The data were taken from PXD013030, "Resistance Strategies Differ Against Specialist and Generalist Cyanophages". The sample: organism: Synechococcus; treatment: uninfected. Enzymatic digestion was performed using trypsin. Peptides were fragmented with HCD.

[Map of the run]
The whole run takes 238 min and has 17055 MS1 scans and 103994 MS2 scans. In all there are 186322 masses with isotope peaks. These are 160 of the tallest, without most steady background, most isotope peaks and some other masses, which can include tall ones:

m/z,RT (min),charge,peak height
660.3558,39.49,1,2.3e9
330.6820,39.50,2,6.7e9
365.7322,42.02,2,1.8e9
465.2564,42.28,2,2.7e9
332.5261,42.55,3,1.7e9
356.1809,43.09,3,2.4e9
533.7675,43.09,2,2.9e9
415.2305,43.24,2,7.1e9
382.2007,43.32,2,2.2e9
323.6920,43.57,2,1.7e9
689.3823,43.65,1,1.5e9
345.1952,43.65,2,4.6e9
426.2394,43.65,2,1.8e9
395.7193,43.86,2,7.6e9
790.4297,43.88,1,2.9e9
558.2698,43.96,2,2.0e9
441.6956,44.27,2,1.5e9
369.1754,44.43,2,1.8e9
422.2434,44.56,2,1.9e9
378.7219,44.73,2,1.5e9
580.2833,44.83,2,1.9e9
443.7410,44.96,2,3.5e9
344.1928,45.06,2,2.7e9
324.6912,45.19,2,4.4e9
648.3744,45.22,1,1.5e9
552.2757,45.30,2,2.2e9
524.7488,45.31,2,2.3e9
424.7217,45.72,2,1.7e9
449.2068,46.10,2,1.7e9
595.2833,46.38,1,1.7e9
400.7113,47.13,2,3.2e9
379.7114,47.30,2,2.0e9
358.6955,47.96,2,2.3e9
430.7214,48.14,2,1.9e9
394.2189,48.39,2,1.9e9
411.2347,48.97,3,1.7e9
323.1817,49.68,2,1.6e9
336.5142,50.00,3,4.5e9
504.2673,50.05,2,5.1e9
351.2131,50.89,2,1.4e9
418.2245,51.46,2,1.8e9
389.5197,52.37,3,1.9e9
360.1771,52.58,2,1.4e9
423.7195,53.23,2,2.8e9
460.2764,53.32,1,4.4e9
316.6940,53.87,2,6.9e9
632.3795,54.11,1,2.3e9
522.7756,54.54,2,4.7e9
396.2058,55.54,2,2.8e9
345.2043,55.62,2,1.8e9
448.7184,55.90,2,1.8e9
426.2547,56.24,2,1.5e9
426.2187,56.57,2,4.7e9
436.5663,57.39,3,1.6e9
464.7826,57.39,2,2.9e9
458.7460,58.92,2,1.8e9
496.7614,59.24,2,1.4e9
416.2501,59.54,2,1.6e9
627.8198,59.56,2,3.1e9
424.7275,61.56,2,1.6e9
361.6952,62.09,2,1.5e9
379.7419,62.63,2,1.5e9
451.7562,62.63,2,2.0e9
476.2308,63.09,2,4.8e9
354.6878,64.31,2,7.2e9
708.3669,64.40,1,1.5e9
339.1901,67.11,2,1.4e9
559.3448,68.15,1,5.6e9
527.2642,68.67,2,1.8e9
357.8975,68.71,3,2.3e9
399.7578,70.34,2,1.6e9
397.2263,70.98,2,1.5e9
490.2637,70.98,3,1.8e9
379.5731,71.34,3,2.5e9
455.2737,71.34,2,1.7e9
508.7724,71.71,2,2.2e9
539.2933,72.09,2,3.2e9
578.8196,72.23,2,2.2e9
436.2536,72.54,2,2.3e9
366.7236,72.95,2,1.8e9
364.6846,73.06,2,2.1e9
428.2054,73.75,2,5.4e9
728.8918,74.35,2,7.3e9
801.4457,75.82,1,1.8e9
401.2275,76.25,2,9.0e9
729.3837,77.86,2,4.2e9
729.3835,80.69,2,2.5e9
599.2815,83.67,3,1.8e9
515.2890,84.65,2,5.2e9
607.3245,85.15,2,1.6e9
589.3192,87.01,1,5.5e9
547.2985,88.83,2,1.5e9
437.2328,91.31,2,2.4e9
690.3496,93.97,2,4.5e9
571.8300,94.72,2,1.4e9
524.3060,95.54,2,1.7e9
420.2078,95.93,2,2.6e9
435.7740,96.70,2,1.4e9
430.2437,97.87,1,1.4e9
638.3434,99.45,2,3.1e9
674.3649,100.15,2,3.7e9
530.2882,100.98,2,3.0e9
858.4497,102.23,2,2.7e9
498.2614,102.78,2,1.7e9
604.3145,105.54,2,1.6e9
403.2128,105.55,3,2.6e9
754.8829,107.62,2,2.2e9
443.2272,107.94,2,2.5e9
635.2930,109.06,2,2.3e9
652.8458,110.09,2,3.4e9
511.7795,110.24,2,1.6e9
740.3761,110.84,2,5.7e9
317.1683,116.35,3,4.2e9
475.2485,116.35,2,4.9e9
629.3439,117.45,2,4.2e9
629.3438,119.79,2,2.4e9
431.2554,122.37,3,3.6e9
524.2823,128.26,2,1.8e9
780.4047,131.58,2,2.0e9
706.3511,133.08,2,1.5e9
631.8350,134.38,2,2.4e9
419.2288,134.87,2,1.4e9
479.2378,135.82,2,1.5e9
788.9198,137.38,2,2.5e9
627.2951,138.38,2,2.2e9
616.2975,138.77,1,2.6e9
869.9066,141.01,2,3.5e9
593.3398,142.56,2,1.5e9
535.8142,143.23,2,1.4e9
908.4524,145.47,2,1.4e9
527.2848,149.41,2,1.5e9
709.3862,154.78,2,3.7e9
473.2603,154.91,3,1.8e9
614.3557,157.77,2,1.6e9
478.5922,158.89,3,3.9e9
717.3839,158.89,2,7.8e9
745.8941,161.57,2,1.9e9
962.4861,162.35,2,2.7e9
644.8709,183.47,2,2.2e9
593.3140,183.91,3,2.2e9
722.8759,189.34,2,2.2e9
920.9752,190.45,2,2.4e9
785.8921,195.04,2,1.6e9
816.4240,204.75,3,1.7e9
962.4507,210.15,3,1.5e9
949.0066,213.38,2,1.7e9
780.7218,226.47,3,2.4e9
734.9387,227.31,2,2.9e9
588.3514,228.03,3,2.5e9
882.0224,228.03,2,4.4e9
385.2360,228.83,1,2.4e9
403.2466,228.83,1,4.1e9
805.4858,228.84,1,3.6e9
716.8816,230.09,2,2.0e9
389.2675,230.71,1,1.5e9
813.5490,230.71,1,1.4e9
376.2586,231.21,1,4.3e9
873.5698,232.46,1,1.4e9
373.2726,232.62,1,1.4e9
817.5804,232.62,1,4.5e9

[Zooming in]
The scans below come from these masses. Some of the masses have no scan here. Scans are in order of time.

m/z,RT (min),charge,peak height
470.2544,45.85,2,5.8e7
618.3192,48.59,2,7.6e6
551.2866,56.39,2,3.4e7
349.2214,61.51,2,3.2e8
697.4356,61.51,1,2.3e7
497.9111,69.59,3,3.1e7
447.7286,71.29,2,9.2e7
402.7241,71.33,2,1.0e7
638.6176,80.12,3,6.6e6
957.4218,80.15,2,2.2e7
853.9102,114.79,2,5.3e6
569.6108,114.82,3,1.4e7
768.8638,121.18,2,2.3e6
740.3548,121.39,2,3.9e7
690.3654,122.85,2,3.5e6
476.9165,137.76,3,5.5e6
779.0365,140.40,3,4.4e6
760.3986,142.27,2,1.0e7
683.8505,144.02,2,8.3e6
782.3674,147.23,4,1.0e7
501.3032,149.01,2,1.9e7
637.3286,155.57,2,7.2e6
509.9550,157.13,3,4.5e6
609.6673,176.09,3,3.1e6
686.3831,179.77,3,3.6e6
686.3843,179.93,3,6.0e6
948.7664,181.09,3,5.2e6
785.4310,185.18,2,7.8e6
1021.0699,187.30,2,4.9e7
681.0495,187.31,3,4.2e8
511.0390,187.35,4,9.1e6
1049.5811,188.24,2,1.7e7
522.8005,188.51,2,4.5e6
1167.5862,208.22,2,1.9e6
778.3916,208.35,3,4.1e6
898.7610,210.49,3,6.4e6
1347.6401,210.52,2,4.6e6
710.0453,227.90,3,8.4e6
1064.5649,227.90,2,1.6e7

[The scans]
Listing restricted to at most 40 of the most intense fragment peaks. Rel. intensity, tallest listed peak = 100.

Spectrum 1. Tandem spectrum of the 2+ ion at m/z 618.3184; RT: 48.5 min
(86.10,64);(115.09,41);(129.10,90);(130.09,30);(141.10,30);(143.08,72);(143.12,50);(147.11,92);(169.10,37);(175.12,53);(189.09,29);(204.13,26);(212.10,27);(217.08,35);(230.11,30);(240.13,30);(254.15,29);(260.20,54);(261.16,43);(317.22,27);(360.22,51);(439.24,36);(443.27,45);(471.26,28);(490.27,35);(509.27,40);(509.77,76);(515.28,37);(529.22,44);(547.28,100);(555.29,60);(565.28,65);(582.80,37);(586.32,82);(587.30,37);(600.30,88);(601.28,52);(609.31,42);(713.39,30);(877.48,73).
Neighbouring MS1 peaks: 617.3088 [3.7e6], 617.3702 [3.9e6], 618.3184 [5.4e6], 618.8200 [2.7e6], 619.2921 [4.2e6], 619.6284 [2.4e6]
Peak assignments:
147.11 y1 +K
260.20 y2 +I
877.48 y8
439.24 y8(2+)
547.28 y10(2+) +SE
582.80 y11(2+) +A
143.08 b2 +AA
230.11 b3 +S
129.10 y1-H2O
130.09 y1-NH3
515.28 y10-CH4SO(2+)
212.10 b3-H2O
115.09 a2
586.32 precursor-CH4SO(2+)
609.31 precursor-H2O(2+)
86.10 immonium L/I
Candidate: AASEN(deam)GM(ox)KGIIK (80%) or anything else (20%)

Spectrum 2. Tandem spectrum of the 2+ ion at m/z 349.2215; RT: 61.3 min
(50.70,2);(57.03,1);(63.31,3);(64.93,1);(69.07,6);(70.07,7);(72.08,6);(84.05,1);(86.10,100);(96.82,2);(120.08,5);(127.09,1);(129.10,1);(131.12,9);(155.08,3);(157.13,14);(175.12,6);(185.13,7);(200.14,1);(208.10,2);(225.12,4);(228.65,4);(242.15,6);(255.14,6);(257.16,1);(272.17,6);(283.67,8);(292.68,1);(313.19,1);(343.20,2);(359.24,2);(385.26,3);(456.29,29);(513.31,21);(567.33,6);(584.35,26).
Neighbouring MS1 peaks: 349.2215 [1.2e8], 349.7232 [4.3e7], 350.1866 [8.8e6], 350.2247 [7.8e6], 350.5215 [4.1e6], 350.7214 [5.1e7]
Peak assignments:
175.12 y1 +R
359.24 y3 +LA
456.29 y4 +P
228.65 y4(2+)
513.31 y5 +G
257.16 y5(2+)
584.35 y6 +A
292.68 y6(2+)
185.13 b2 +IA
242.15 b3 +G
567.33 y6-NH3
157.13 a2
127.09 internal GP-CO
155.08 internal GP
70.07 immonium P
86.10 immonium L/I
Candidate: IAGPLAR (95%)

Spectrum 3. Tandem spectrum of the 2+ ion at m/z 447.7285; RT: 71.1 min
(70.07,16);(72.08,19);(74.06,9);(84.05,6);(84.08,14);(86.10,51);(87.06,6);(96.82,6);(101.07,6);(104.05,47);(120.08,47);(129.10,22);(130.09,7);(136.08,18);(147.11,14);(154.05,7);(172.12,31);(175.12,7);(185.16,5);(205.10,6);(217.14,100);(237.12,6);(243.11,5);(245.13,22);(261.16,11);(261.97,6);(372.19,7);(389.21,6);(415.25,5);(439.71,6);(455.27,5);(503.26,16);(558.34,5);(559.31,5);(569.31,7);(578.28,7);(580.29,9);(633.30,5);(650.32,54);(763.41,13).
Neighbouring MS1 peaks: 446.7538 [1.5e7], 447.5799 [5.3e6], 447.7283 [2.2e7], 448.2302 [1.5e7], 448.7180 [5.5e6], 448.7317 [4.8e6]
Peak assignments:
147.11 y1 +K
261.16 y2 +N
389.21 y3 +Q
503.26 y4 +N
650.32 y5 +F
763.41 y6 +L
245.13 b2 +ML
129.10 y1-H2O
130.09 y1-NH3
372.19 y3-NH3
633.30 y5-NH3
217.14 a2
243.11 internal NQ
84.05 immonium Q-NH3
84.08 immonium K-NH3
86.10 immonium L/I
87.06 immonium N
101.07 immonium Q
104.05 immonium M
120.08 immonium F
Candidate: MLFNQNK (99%)

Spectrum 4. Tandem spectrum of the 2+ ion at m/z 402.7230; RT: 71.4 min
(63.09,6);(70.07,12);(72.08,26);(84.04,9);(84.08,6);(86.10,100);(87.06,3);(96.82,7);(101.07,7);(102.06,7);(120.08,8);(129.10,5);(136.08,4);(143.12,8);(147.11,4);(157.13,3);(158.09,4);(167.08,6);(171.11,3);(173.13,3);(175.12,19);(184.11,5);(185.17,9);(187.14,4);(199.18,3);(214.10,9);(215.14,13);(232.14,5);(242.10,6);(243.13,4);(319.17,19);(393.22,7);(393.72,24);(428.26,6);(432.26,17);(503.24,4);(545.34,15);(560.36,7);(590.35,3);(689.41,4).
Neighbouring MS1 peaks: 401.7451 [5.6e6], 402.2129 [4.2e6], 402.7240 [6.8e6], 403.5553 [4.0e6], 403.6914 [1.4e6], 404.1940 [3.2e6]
Peak assignments:
175.12 y1 +R
232.14 y2 +G
319.17 y3 +S
432.26 y4 +L
545.34 y5 +L
158.09 y1-NH3
242.10 b2-H2O
101.07 a1
393.72 precursor-H2O(2+)
84.04 immonium Q-NH3
86.10 immonium L/I
Candidate: QMLLSGR (99%)

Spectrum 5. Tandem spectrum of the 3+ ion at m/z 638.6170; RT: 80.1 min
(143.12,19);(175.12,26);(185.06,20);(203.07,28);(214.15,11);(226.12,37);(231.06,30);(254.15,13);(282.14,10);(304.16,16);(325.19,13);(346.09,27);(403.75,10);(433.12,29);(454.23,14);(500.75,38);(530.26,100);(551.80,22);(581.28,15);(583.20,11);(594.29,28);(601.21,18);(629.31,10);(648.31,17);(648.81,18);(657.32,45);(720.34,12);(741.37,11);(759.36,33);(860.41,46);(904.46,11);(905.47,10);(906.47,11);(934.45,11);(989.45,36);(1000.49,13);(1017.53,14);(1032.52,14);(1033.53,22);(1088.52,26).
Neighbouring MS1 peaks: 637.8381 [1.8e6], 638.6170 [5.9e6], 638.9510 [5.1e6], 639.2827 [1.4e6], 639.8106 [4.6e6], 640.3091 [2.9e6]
Peak assignments:
175.12 y1 +R
304.16 y2 +E
530.26 y4 +PE
759.36 y6 +TQ
860.41 y7 +T
989.45 y8 +E
1088.52 y9 +V
657.32 y11(2+) +PQ
741.37 y13(2+) +PA
231.06 b2 +DD
346.09 b3 +D
433.12 b4 +S
601.21 b6 +PA
648.31 y11-H2O(2+)
648.81 y11-NH3(2+)
583.20 b6-H2O
203.07 a2
226.12 internal PQ
325.19 internal PQV
454.23 internal PQVE
Candidate: DDDSPAPQVETTQPEER (99%)

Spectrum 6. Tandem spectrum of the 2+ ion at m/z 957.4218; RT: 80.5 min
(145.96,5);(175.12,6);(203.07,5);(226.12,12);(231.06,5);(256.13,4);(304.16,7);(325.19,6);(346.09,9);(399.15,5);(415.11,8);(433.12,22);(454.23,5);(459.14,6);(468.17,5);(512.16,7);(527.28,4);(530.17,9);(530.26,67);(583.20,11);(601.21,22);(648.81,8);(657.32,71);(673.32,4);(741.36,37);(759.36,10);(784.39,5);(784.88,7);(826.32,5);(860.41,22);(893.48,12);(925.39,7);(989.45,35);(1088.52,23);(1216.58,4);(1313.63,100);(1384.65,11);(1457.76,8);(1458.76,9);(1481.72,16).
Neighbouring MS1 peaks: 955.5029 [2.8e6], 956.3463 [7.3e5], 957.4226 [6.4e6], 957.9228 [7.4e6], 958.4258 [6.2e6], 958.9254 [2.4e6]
Same neutral mass as scan 5, in a different charge state and at about the same time. The peaks in common include scan 5's y2, y4, y6, y7, y8, y9, y11(2+) and y13(2+).
Peak assignments:
175.12 y1 +R
304.16 y2 +E
530.26 y4 +PE
759.36 y6 +TQ
860.41 y7 +T
989.45 y8 +E
1088.52 y9 +V
1216.58 y10 +Q
1313.63 y11 +P
657.32 y11(2+)
1481.72 y13 +PA
741.36 y13(2+)
784.88 y14(2+) +S
231.06 b2 +DD
346.09 b3 +D
433.12 b4 +S
530.17 b5 +P
601.21 b6 +A
826.32 b8 +PQ
925.39 b9 +V
648.81 y11-NH3(2+)
415.11 b4-H2O
512.16 b5-H2O
583.20 b6-H2O
203.07 a2
226.12 internal PQ
256.13 internal SPA
325.19 internal PQV
454.23 internal PQVE
Candidate: DDDSPAPQVETTQPEER (99%)

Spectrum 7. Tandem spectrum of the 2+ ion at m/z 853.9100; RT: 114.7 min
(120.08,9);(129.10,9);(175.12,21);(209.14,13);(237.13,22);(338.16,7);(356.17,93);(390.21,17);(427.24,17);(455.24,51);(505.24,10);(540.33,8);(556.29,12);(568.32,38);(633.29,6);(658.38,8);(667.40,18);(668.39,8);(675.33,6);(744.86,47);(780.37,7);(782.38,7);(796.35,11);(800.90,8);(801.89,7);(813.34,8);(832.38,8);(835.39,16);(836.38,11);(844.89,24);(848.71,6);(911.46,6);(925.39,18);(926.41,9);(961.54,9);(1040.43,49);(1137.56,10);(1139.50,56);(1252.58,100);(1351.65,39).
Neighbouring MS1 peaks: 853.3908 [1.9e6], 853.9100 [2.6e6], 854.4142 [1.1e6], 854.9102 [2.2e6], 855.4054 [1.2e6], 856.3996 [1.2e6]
Peak assignments:
175.12 y1 +R
390.21 y3 +TN
505.24 y4 +D
633.29 y5 +Q
796.35 y6 +Y
925.39 y7 +E
1040.43 y8 +D
1139.50 y9 +V
1252.58 y10 +L
1351.65 y11 +V
744.86 y12(2+) +H
780.37 y13(2+) +A
356.17 b3 +FAH
455.24 b4 +V
568.32 b5 +L
667.40 b6 +V
911.46 b8 +DE
338.16 b3-H2O
427.24 a4
540.33 a5
209.14 internal HV-CO
237.13 internal HV
120.08 immonium F
Candidate: FAHVLVDEYQDTNR (99%)

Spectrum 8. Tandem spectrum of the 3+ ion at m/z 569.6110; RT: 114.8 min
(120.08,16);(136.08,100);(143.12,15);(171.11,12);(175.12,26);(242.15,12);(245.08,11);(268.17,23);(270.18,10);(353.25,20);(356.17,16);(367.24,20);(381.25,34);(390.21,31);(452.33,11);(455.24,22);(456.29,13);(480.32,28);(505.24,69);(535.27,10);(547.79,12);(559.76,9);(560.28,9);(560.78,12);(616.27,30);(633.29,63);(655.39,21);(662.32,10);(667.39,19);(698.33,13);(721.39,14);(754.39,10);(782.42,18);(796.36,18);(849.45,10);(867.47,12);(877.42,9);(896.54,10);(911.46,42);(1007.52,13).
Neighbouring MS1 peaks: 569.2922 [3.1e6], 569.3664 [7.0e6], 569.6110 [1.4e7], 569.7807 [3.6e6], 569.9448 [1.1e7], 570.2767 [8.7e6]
Same neutral mass as scan 7, at another charge and at about the same time. The peaks in common include scan 7's b4, b6, b8, y1, y3, y4, y5 and y6.
Peak assignments:
175.12 y1 +R
390.21 y3 +TN
505.24 y4 +D
633.29 y5 +Q
796.36 y6 +Y
356.17 b3 +FAH
455.24 b4 +V
667.39 b6 +LV
782.42 b7 +D
911.46 b8 +E
616.27 y5-NH3
245.08 internal DE
120.08 immonium F
136.08 immonium Y
Candidate: FAHVLVDEYQDTNR (99%)

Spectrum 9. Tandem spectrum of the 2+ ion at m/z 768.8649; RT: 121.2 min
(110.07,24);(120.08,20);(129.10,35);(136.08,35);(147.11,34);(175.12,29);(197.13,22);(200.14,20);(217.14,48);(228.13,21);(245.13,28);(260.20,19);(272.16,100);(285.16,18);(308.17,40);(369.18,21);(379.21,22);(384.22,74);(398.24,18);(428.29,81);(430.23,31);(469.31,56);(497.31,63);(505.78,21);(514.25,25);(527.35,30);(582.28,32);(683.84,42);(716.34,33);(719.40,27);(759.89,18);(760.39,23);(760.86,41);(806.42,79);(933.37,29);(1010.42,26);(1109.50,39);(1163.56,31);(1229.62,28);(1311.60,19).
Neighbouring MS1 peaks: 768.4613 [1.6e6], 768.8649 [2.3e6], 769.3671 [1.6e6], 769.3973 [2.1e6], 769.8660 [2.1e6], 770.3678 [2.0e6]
Peak assignments:
147.11 y1 +K
430.23 y3 +PE(cam)
1163.56 y10
582.28 y10(2+)
245.13 b2 +MI
129.10 y1-H2O
514.25 y4-NH3
217.14 a2
136.08 immonium Y
Candidate: MIEPGYDSLTPE(cam)K (40%) or anything else (60%)

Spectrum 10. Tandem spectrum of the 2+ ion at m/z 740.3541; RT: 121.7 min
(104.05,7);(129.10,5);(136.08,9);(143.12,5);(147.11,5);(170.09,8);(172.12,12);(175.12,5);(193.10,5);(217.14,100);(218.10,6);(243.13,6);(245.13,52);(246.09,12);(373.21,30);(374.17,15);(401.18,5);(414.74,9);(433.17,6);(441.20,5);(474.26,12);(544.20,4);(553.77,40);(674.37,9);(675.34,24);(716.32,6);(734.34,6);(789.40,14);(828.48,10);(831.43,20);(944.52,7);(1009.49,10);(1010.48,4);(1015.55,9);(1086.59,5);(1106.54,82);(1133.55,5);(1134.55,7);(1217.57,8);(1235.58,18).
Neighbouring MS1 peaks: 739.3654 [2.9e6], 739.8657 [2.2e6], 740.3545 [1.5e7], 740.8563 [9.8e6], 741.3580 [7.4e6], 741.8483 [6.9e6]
Peak assignments:
147.11 y1 +K
373.21 y3 +PE
474.26 y4 +T
674.37 y6 +SL
789.40 y7 +D
1009.49 y9 +GY
1106.54 y10 +P
553.77 y10(2+)
1235.58 y11 +E
245.13 b2 +MI
374.17 b3 +E
129.10 y1-H2O
1217.57 y11-H2O
217.14 a2
243.13 internal IE
433.17 internal PGYD
104.05 immonium M
136.08 immonium Y
Candidate: MIEPGYDSLTPEK (99%)

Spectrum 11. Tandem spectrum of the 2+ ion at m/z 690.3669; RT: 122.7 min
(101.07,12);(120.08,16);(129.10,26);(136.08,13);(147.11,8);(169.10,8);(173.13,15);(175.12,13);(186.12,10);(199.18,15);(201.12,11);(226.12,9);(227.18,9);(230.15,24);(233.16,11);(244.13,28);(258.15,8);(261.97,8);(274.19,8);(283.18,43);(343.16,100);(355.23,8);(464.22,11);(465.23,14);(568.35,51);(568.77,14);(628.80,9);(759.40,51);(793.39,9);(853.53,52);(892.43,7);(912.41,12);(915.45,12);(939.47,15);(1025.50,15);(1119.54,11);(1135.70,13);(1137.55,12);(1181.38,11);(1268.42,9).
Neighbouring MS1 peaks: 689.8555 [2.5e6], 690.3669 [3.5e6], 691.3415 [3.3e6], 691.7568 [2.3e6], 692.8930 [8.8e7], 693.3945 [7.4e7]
Peak assignments:
175.12 y1 +R
912.41 y7
1025.50 y8 +L
227.18 b2 +LL
355.23 b3 +Q
568.77 y9-NH3(2+)
199.18 a2
101.07 immonium Q
Candidate: LLQLEDDLHQR (90%)

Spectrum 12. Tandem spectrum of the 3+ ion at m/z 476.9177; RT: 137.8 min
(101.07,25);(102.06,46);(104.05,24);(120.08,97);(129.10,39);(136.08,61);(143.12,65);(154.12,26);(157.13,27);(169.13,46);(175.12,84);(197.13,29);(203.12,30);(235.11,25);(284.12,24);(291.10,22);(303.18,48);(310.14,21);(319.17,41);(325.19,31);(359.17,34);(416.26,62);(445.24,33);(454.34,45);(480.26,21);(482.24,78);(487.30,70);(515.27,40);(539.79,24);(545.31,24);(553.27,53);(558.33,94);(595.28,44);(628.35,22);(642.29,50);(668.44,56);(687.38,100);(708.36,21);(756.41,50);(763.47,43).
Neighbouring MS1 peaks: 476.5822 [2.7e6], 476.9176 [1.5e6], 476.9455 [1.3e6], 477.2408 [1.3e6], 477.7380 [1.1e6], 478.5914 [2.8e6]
Peak assignments:
175.12 y1 +R
303.18 y2 +Q
416.26 y3 +I
487.30 y4 +A
558.33 y5 +A
687.38 y6 +E
359.17 b3 +MVQ
642.29 b6 +PDA
203.12 a2
284.12 internal PDA
325.19 internal VQP
101.07 immonium Q
102.06 immonium E
104.05 immonium M
Candidate: MVQPDAVEAAIQR isolated at M+1 (99%)

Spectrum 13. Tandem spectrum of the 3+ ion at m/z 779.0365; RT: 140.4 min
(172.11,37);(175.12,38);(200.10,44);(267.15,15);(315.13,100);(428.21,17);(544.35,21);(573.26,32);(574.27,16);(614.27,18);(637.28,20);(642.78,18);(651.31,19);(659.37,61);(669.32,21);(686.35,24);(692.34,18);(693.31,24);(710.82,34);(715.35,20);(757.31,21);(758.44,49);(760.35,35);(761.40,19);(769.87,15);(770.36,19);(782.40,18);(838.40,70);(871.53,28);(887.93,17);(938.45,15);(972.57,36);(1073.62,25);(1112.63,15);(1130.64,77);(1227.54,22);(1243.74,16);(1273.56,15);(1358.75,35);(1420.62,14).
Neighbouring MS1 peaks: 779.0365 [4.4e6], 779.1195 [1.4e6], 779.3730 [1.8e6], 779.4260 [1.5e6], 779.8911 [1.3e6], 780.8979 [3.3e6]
Peak assignments:
175.12 y1 +R
1273.56 y12
637.28 y12(2+)
1420.62 y13 +F
710.82 y13(2+)
760.35 y14(2+) +V
838.40 y16(2+) +GV
887.93 y17(2+) +V
938.45 y18(2+) +T
Candidate: SSSPTTVGVVFGGC(cam)SGEHDVSIR (90%)

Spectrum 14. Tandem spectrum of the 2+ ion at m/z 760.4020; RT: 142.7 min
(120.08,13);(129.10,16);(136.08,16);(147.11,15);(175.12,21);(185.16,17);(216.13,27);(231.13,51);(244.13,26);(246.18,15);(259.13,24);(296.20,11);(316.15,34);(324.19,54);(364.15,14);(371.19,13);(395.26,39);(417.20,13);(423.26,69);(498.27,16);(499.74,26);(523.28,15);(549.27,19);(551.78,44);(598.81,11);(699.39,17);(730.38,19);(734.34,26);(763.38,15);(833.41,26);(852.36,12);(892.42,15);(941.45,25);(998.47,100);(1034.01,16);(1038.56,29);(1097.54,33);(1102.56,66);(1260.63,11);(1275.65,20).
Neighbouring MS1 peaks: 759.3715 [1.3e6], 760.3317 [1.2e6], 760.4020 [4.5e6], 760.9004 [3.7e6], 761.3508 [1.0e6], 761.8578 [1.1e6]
Peak assignments:
147.11 y1 +K
246.18 y2 +V
498.27 y4 +HD
941.45 y8
998.47 y9 +G
499.74 y9(2+)
1097.54 y10 +V
549.27 y10(2+)
598.81 y11(2+) +V
324.19 b3 +(pyro)-QLV
423.26 b4 +V
129.10 y1-H2O
296.20 a3
395.26 a4
Candidate: (pyro)-QLVVVGPC(cam)SVHDVK (99%)

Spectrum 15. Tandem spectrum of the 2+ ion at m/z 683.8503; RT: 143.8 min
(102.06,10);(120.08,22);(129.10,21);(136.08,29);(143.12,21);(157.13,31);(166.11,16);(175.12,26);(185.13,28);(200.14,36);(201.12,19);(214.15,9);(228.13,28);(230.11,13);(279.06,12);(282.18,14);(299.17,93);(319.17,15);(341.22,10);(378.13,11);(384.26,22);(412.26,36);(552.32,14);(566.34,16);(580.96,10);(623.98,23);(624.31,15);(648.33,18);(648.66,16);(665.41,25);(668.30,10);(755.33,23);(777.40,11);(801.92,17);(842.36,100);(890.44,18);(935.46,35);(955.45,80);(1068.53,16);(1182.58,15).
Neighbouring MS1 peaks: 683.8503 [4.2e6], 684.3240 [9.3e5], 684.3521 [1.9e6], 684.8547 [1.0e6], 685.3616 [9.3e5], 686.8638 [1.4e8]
Peak assignments:
175.12 y1 +R
319.17 y3 +SG
668.30 y6 +SFD
755.33 y7 +S
842.36 y8 +S
955.45 y9 +I
1068.53 y10 +I
1182.58 y11 +N
185.13 b2 +AI
299.17 b3 +N
412.26 b4 +I
157.13 a2
384.26 a4
200.14 internal IN-CO
201.12 internal IS
228.13 internal IN
341.22 internal INI
120.08 immonium F
Candidate: AINIISSSFDSGR (99%)

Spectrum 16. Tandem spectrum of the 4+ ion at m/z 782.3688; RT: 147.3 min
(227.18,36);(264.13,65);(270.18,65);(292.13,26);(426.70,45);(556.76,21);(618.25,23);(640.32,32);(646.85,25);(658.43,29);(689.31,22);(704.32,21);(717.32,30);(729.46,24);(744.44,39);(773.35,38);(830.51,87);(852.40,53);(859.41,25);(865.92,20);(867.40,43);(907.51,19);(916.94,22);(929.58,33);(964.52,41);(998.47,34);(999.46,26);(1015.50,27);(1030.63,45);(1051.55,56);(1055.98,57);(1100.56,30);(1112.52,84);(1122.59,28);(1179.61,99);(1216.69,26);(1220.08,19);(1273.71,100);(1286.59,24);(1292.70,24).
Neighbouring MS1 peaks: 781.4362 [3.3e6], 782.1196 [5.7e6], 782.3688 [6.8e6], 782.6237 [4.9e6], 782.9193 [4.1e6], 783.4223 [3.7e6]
Peak assignments:
640.32 y6
852.40 y8 +PD
426.70 y8(2+)
1112.52 y10 +PY
556.76 y10(2+)
689.31 y13(2+) +HGA
867.40 y16(2+) +QDL
916.94 y17(2+) +V
998.47 y18(2+) +Y
1055.98 y19(2+) +D
704.32 y19(3+)
1220.08 y22(2+) +SQI
227.18 b2 +LI
Candidate: LIANNC(cam)SQIDYVQDLHGAPYPDAGHAER isolated at M+2 (70%) or LIAN(deam)NC(cam)SQIDYVQDLHGAPYPDAGHAER isolated at M+1 (10%) or LIANN(deam)C(cam)SQIDYVQDLHGAPYPDAGHAER isolated at M+1 (5%)
The 1 Da shift has two readings: isotope or deamidation.

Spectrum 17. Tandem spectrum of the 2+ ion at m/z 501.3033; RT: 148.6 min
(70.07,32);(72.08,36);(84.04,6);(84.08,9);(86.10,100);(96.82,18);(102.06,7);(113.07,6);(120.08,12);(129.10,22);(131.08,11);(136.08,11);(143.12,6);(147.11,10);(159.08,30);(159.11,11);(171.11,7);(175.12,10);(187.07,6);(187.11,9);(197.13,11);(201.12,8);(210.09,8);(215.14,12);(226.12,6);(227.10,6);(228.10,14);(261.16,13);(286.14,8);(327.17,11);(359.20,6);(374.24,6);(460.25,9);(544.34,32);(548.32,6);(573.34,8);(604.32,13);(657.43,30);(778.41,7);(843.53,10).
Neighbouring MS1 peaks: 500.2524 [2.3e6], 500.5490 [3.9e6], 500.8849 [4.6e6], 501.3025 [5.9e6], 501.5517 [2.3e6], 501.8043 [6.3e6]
Peak assignments:
147.11 y1 +K
261.16 y2 +N
374.24 y3 +L
544.34 y5 +GL
657.43 y6 +L
843.53 y8 +SV
159.08 b2 +GT
129.10 y1-H2O
228.10 b3-H2O
327.17 b4-H2O
131.08 a2
143.12 internal LG-CO
159.11 internal SV-CO
171.11 internal LG
187.11 internal SV
72.08 immonium V
84.08 immonium K-NH3
86.10 immonium L/I
Candidate: GTSVLGLLNK (99%)

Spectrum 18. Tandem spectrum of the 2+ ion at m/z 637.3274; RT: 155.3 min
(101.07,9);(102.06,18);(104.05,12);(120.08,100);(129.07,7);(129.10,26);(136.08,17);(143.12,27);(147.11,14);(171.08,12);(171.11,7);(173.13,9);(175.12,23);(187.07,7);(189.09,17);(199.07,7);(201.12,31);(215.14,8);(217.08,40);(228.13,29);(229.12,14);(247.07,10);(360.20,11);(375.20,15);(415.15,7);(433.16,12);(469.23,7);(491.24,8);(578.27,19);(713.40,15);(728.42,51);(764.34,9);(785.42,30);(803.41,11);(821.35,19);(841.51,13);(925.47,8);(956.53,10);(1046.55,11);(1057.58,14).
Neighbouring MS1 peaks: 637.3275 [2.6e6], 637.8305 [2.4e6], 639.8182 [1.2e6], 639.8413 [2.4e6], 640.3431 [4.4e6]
Peak assignments:
147.11 y1 +K
728.42 y6
841.51 y7 +L
956.53 y8 +D
1057.58 y9 +T
217.08 b2 +TD
433.16 b4 +TD
129.10 y1-H2O
199.07 b2-H2O
415.15 b4-H2O
189.09 a2
469.23 internal LPEE
102.06 immonium E
Candidate: TDTDLPEELLK (99%)

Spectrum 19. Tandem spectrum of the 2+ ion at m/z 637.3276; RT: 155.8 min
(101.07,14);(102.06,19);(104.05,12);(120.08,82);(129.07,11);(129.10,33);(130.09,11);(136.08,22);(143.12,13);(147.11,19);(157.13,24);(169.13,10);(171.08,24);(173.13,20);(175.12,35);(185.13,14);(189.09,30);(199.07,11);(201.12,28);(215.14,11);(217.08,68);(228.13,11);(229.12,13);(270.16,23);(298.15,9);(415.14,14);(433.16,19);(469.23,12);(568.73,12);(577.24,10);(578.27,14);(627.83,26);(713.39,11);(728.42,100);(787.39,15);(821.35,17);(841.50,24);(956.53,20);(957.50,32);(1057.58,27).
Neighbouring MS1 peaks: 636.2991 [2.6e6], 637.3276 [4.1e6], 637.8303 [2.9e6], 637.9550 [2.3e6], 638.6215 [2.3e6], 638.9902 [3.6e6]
The same precursor as scan 18. Shared peaks include that scan's b2, b4, y1, y6, y7, y8 and y9.
Peak assignments:
147.11 y1 +K
728.42 y6
841.50 y7 +L
956.53 y8 +D
1057.58 y9 +T
217.08 b2 +TD
433.16 b4 +TD
129.10 y1-H2O
130.09 y1-NH3
199.07 b2-H2O
415.14 b4-H2O
189.09 a2
469.23 internal LPEE
102.06 immonium E
Candidate: TDTDLPEELLK (99%)

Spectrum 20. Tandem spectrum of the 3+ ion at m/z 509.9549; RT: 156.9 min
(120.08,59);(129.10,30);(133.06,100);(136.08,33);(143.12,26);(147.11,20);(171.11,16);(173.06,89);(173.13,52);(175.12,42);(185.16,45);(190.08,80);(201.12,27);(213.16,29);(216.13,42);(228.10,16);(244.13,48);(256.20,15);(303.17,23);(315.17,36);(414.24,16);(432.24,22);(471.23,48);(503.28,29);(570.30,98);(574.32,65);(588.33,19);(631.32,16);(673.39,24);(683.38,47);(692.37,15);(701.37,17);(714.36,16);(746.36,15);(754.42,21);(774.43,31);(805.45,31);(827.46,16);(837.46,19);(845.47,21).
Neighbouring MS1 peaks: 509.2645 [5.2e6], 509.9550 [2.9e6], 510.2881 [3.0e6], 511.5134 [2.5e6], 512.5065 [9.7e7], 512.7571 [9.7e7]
Peak assignments:
147.11 y1 +K
503.28 y4 +DQL
574.32 y5 +A
673.39 y6 +V
774.43 y7 +T
845.47 y8 +A
471.23 b4
570.30 b5 +V
683.38 b6 +L
754.42 b7 +A
129.10 y1-H2O
827.46 y8-H2O
414.24 y8-H2O(2+)
837.46 b8-H2O
Candidate: RQADVLATVADQLK (99%)

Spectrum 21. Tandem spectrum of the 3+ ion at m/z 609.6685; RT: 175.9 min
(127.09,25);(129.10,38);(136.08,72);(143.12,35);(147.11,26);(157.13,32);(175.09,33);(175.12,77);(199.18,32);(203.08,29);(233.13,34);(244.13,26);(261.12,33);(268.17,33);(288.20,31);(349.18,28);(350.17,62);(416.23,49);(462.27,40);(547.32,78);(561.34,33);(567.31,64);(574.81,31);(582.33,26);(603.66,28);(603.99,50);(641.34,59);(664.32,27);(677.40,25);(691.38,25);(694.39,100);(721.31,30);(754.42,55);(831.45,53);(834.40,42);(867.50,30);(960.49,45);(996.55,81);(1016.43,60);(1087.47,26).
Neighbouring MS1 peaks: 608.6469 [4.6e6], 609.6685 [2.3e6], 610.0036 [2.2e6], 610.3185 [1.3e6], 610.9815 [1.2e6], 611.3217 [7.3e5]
Peak assignments:
175.12 y1 +R
547.32 y5
694.39 y6 +F
831.45 y7 +H
416.23 y7(2+)
960.49 y8 +E
641.34 b5
754.42 b6 +L
867.50 b7 +L
996.55 b8 +E
567.31 b9(2+) +H
603.66 precursor-H2O(3+)
603.99 precursor-NH3(3+)
350.17 internal FTT
Candidate: RDQLQLLEHFTTAVR (99%)

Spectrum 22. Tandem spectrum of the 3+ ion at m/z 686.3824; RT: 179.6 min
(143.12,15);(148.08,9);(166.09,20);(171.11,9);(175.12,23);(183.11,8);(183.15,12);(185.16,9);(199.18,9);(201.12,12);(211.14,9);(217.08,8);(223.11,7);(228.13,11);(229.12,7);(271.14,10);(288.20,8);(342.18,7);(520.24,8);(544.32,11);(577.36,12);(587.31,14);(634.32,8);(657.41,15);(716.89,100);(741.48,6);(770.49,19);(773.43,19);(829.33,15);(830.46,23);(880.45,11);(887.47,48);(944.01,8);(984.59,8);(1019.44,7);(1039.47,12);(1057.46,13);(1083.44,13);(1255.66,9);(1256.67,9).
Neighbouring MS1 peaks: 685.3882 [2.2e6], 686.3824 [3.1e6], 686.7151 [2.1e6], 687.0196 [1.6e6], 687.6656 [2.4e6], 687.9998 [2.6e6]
Peak assignments:
175.12 y1 +R
716.89 y12(2+)
773.43 y13(2+) +L
887.47 y15(2+) +NN
944.01 y16(2+) +I
171.11 b2 +GL
143.12 a2
183.11 internal IS-H2O
183.15 internal LP-CO
201.12 internal IS
211.14 internal LP
228.13 internal IN
342.18 internal INN
Candidate: GLINNLPLYRP(ox)GISPNFR (35%) or anything else (65%)

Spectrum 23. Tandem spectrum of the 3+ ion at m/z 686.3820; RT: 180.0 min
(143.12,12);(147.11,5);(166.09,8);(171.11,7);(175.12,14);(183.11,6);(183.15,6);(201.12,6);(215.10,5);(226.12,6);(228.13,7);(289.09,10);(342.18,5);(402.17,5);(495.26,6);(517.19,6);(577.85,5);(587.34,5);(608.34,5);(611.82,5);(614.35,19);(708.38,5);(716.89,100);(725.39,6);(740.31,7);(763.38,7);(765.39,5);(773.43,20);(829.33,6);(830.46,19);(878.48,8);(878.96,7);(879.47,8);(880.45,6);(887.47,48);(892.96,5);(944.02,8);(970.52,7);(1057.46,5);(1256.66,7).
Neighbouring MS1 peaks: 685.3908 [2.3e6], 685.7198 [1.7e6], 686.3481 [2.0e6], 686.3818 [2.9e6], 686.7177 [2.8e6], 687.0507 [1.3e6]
Peak assignments:
175.12 y1 +R
611.82 y10(2+)
716.89 y12(2+) +PL
773.43 y13(2+) +L
830.46 y14(2+) +N
887.47 y15(2+) +N
944.02 y16(2+) +I
171.11 b2 +GL
708.38 y12-NH3(2+)
878.96 y15-NH3(2+)
495.26 b5-NH3
608.34 b6-NH3
143.12 a2
183.11 internal IS-H2O
201.12 internal IS
228.13 internal IN
342.18 internal INN
879.47 y15-NH3(2+) 13C
Candidate: GLINNLPLYRP(ox)GISPNFR (30%) or anything else (70%)

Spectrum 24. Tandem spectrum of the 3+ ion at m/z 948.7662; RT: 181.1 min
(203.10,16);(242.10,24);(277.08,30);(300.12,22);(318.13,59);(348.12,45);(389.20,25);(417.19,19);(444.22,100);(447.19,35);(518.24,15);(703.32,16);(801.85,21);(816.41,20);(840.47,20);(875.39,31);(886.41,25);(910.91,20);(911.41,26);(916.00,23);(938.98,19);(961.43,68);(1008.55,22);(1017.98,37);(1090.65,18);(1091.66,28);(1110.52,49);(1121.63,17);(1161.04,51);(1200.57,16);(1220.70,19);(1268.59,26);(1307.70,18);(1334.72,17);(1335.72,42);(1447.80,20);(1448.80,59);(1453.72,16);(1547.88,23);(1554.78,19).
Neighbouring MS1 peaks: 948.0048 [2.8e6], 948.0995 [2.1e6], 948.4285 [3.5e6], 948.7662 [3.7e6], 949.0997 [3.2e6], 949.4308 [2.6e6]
Peak assignments: nothing assigned
Candidate: unknown
Some peaks fit a peptide that may have been co-isolated: M(ox)EAVLDEPYILLTDKK (2+), giving b2 277.08, b3 348.12, b4 447.19, y9 1090.65, y11 1334.72, y12 1447.80

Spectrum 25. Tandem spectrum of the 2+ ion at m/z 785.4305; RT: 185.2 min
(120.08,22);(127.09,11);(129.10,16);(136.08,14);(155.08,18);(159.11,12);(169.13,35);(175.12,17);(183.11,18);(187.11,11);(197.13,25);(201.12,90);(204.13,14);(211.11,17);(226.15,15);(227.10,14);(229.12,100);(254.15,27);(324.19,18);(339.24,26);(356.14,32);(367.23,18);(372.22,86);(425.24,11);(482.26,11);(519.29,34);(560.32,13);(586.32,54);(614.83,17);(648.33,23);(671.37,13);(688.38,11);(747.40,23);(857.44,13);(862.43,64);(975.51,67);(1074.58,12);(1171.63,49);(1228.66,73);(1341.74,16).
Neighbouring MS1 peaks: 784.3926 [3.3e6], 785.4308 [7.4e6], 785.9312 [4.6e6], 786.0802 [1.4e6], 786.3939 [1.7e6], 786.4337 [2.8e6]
Peak assignments:
204.13 y2 +GK
372.22 y4 +PA
519.29 y5 +F
648.33 y6 +E
747.40 y7 +V
862.43 y8 +D
975.51 y9 +L
1074.58 y10 +V
1171.63 y11 +P
586.32 y11(2+)
1228.66 y12 +G
614.83 y12(2+)
1341.74 y13 +I
671.37 y13(2+)
229.12 b2 +Q(deam)V
129.10 y1-H2O
187.11 y2-NH3
211.11 b2-H2O
324.19 b3-H2O
201.12 a2
127.09 internal GP-CO
155.08 internal GP
169.13 internal PV-CO
197.13 internal PV
254.15 internal GPV
367.23 internal VIGP
425.24 internal PVLD
120.08 immonium F
Candidate: Q(deam)VIGPVLDVEFPAGK (99%)

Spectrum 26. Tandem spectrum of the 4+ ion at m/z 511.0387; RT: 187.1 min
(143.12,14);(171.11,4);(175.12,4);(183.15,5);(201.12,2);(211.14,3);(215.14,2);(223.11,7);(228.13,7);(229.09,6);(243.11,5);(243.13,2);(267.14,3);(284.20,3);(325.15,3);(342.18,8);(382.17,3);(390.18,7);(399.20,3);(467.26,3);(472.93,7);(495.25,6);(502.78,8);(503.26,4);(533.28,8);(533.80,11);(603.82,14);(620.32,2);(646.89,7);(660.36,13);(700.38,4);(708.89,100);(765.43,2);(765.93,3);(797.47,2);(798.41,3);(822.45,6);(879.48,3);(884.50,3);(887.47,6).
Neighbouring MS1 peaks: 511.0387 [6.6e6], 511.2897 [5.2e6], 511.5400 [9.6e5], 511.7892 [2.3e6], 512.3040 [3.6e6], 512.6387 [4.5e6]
Peak assignments:
175.12 y1 +R
533.28 y4 +PNF
267.14 y4(2+)
620.32 y5 +S
887.47 y8 +PGI
603.82 y10(2+) +YR
660.36 y11(2+) +L
708.89 y12(2+) +P
472.93 y12(3+)
765.43 y13(2+) +L
822.45 y14(2+) +N
879.48 y15(2+) +N
171.11 b2 +GL
284.20 b3 +I
700.38 y12-NH3(2+)
495.25 b5-NH3
143.12 a2
183.15 internal LP-CO
201.12 internal IS
211.14 internal LP
228.13 internal IN
229.09 internal NN
342.18 internal INN
765.93 y13(2+) 13C
Candidate: GLINNLPLYRPGISPNFR (99%)

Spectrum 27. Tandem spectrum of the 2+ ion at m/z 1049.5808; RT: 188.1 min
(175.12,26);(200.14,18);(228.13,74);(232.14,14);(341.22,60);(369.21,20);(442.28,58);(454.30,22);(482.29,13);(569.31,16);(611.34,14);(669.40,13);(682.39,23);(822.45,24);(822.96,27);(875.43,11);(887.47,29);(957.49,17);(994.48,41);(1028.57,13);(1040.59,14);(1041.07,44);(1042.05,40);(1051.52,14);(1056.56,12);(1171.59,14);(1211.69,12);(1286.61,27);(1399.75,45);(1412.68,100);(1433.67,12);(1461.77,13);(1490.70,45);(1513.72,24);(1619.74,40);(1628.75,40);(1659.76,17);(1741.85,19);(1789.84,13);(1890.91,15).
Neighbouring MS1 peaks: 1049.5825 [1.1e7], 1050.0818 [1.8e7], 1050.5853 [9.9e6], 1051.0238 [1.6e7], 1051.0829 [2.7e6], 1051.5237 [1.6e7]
Peak assignments:
175.12 y1 +R
887.47 y8
822.45 y14(2+)
228.13 b2 +(cam)-GL
341.22 b3 +I
569.31 b5 +NN
682.39 b6 +L
1211.69 b10
1399.75 y12-NH3
822.96 b15-H2O(2+)
200.14 a2
1041.07 precursor-NH3(2+)
Candidate: (cam)-GLINNLPLYRPGISPNFR (40%) or anything else (60%)

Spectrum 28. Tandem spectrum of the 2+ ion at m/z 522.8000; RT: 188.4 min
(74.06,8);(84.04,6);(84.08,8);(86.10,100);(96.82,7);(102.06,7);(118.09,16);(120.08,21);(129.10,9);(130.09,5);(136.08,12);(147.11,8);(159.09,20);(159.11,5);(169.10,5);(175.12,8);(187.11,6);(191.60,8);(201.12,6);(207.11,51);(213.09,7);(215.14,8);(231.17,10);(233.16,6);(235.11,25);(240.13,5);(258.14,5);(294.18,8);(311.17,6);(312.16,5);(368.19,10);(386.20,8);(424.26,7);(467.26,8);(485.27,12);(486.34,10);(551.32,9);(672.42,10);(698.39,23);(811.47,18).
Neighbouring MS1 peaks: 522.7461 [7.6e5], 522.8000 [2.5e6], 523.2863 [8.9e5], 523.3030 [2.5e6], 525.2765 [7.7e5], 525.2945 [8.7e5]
Peak assignments:
118.09 y1 +V
231.17 y2 +L
187.11 b2 +VS
258.14 b3 +A
386.20 b5 +AG
485.27 b6 +V
169.10 b2-H2O
240.13 b3-H2O
311.17 b4-H2O
368.19 b5-H2O
467.26 b6-H2O
159.11 a2
74.06 immonium T
84.04 immonium E-H2O
86.10 immonium L/I
102.06 immonium E
Candidate: VSAAGVVETLV (99%)

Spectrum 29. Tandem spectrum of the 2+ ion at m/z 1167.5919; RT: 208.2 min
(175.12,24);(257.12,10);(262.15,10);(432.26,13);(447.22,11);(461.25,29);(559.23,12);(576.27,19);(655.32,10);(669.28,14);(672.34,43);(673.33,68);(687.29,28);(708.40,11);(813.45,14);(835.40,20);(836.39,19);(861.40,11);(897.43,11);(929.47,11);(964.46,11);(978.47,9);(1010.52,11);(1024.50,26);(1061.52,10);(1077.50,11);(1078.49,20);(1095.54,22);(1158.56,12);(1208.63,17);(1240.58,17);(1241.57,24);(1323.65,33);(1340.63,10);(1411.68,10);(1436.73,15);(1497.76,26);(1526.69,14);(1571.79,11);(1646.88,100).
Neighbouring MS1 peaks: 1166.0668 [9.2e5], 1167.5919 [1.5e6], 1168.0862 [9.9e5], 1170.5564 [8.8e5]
Peak assignments:
175.12 y1 +R
262.15 y2 +S
432.26 y4 +GL
708.40 y6 +YL
1024.50 y9 +SND
1095.54 y10 +A
1208.63 y11 +L
1323.65 y12 +D
1436.73 y13 +L
1646.88 y15 +PL
559.23 b5
687.29 b6 +Q
897.43 b8 +PL
1010.52 b9 +L
669.28 b6-H2O
1158.56 precursor-NH3(2+)
257.12 internal QQ
Candidate: AETEQQPLLDLASNDYLGLSR isolated at M+1 (99%)

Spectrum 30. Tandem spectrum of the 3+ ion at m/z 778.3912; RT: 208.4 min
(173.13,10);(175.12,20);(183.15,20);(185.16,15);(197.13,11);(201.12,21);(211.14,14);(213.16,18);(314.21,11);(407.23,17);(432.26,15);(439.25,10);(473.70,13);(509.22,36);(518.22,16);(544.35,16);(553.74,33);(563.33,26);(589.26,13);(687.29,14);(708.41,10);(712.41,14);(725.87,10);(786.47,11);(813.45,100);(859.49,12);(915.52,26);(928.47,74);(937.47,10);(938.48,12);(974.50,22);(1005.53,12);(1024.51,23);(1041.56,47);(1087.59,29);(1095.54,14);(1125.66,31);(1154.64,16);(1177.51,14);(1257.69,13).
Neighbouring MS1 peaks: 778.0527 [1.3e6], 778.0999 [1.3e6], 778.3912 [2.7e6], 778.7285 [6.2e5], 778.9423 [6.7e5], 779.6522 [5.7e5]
Peak assignments:
175.12 y1 +R
432.26 y4 +GLS
708.41 y6 +YL
937.47 y8 +ND
1024.51 y9 +S
1095.54 y10 +A
687.29 b6
938.48 y8 13C
Candidate: AETEQQPLLDLASNDYLGLSR (90%)

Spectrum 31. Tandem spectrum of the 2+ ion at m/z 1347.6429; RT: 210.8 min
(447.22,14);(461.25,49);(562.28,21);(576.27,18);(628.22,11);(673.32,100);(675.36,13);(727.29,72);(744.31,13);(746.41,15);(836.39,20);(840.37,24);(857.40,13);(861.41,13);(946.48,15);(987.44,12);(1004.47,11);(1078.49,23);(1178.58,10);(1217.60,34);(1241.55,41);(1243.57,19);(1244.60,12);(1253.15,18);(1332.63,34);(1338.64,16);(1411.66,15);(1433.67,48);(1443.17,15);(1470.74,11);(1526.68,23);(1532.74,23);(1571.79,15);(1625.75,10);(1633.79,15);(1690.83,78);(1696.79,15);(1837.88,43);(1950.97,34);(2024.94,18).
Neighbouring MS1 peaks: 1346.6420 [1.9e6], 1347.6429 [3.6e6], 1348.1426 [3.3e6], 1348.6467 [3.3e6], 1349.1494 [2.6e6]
Peak assignments:
562.28 y5
675.36 y6 +I
946.48 y9 +AEA
1217.60 y12 +GDV
1332.63 y13 +N(deam)
1433.67 y14 +T
1532.74 y15 +V
1633.79 y16 +T
1837.88 y18 +FG
1950.97 y19 +L
744.31 b7
857.40 b8 +L
1004.47 b9 +F
628.22 b6-NH3
727.29 b7-NH3
840.37 b8-NH3
987.44 b9-NH3
1338.64 precursor-H2O(2+)
Candidate: QTGEDNVLFGTVTN(deam)GDVAEAIQDATK (90%)

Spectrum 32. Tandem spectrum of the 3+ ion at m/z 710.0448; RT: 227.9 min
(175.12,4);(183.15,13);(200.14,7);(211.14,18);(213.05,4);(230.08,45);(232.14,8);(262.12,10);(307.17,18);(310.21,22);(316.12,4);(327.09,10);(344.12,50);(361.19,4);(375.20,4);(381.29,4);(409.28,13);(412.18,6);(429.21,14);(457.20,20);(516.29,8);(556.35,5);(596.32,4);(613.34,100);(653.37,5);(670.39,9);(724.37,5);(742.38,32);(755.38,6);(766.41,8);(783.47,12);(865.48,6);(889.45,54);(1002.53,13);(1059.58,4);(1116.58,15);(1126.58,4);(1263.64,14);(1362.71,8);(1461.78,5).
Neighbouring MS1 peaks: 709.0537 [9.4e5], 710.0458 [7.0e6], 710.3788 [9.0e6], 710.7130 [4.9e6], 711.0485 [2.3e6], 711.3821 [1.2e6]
Peak assignments:
175.12 y1 +R
232.14 y2 +G
516.29 y5 +GNI
613.34 y6 +P
307.17 y6(2+)
742.38 y7 +E
889.45 y8 +F
1002.53 y9 +L
1116.58 y10 +N
1263.64 y11 +F
1362.71 y12 +V
1461.78 y13 +V
230.08 b2 +DN
344.12 b3 +N
457.20 b4 +I
766.41 b7 +PIV
865.48 b8 +V
1126.58 b10 +FN
596.32 y6-NH3
724.37 y7-H2O
213.05 b2-NH3
327.09 b3-NH3
316.12 a3
429.21 a4
183.15 internal IP-CO
211.14 internal IP
262.12 internal FN
310.21 internal PIV
361.19 internal VFN
375.20 internal FNL
409.28 internal PIVV
556.35 internal PIVVF
670.39 internal PIVVFN
Candidate: DNNIPIVVFNLFEPGNIGR (99%)

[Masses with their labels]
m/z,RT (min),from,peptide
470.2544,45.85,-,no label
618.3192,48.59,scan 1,AASEN(deam)GM(ox)KGIIK (uncertain)
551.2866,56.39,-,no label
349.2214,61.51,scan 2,IAGPLAR
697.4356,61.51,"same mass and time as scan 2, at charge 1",IAGPLAR
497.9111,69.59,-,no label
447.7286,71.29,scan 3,MLFNQNK
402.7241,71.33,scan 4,QMLLSGR
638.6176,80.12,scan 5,DDDSPAPQVETTQPEER
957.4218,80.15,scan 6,DDDSPAPQVETTQPEER
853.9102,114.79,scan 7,FAHVLVDEYQDTNR
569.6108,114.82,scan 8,FAHVLVDEYQDTNR
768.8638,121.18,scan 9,MIEPGYDSLTPE(cam)K (only a guess)
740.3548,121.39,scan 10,MIEPGYDSLTPEK
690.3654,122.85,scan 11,LLQLEDDLHQR
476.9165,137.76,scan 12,MVQPDAVEAAIQR isolated at M+1
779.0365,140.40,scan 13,SSSPTTVGVVFGGC(cam)SGEHDVSIR
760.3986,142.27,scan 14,(pyro)-QLVVVGPC(cam)SVHDVK
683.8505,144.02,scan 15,AINIISSSFDSGR
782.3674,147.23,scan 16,LIANNC(cam)SQIDYVQDLHGAPYPDAGHAER isolated at M+2 (uncertain)
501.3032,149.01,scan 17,GTSVLGLLNK
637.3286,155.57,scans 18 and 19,TDTDLPEELLK
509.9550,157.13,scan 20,RQADVLATVADQLK
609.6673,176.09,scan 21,RDQLQLLEHFTTAVR
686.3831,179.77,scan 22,GLINNLPLYRP(ox)GISPNFR (only a guess)
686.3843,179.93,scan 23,GLINNLPLYRP(ox)GISPNFR (only a guess)
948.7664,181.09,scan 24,no label
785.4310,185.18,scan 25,Q(deam)VIGPVLDVEFPAGK
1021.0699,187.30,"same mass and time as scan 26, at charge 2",GLINNLPLYRPGISPNFR
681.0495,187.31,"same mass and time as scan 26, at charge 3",GLINNLPLYRPGISPNFR
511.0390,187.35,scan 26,GLINNLPLYRPGISPNFR
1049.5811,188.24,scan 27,(cam)-GLINNLPLYRPGISPNFR (only a guess)
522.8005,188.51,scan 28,VSAAGVVETLV
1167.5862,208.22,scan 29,AETEQQPLLDLASNDYLGLSR isolated at M+1
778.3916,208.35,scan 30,AETEQQPLLDLASNDYLGLSR
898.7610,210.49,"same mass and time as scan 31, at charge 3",QTGEDNVLFGTVTN(deam)GDVAEAIQDATK
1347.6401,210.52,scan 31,QTGEDNVLFGTVTN(deam)GDVAEAIQDATK
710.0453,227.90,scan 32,DNNIPIVVFNLFEPGNIGR
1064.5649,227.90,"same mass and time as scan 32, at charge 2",DNNIPIVVFNLFEPGNIGR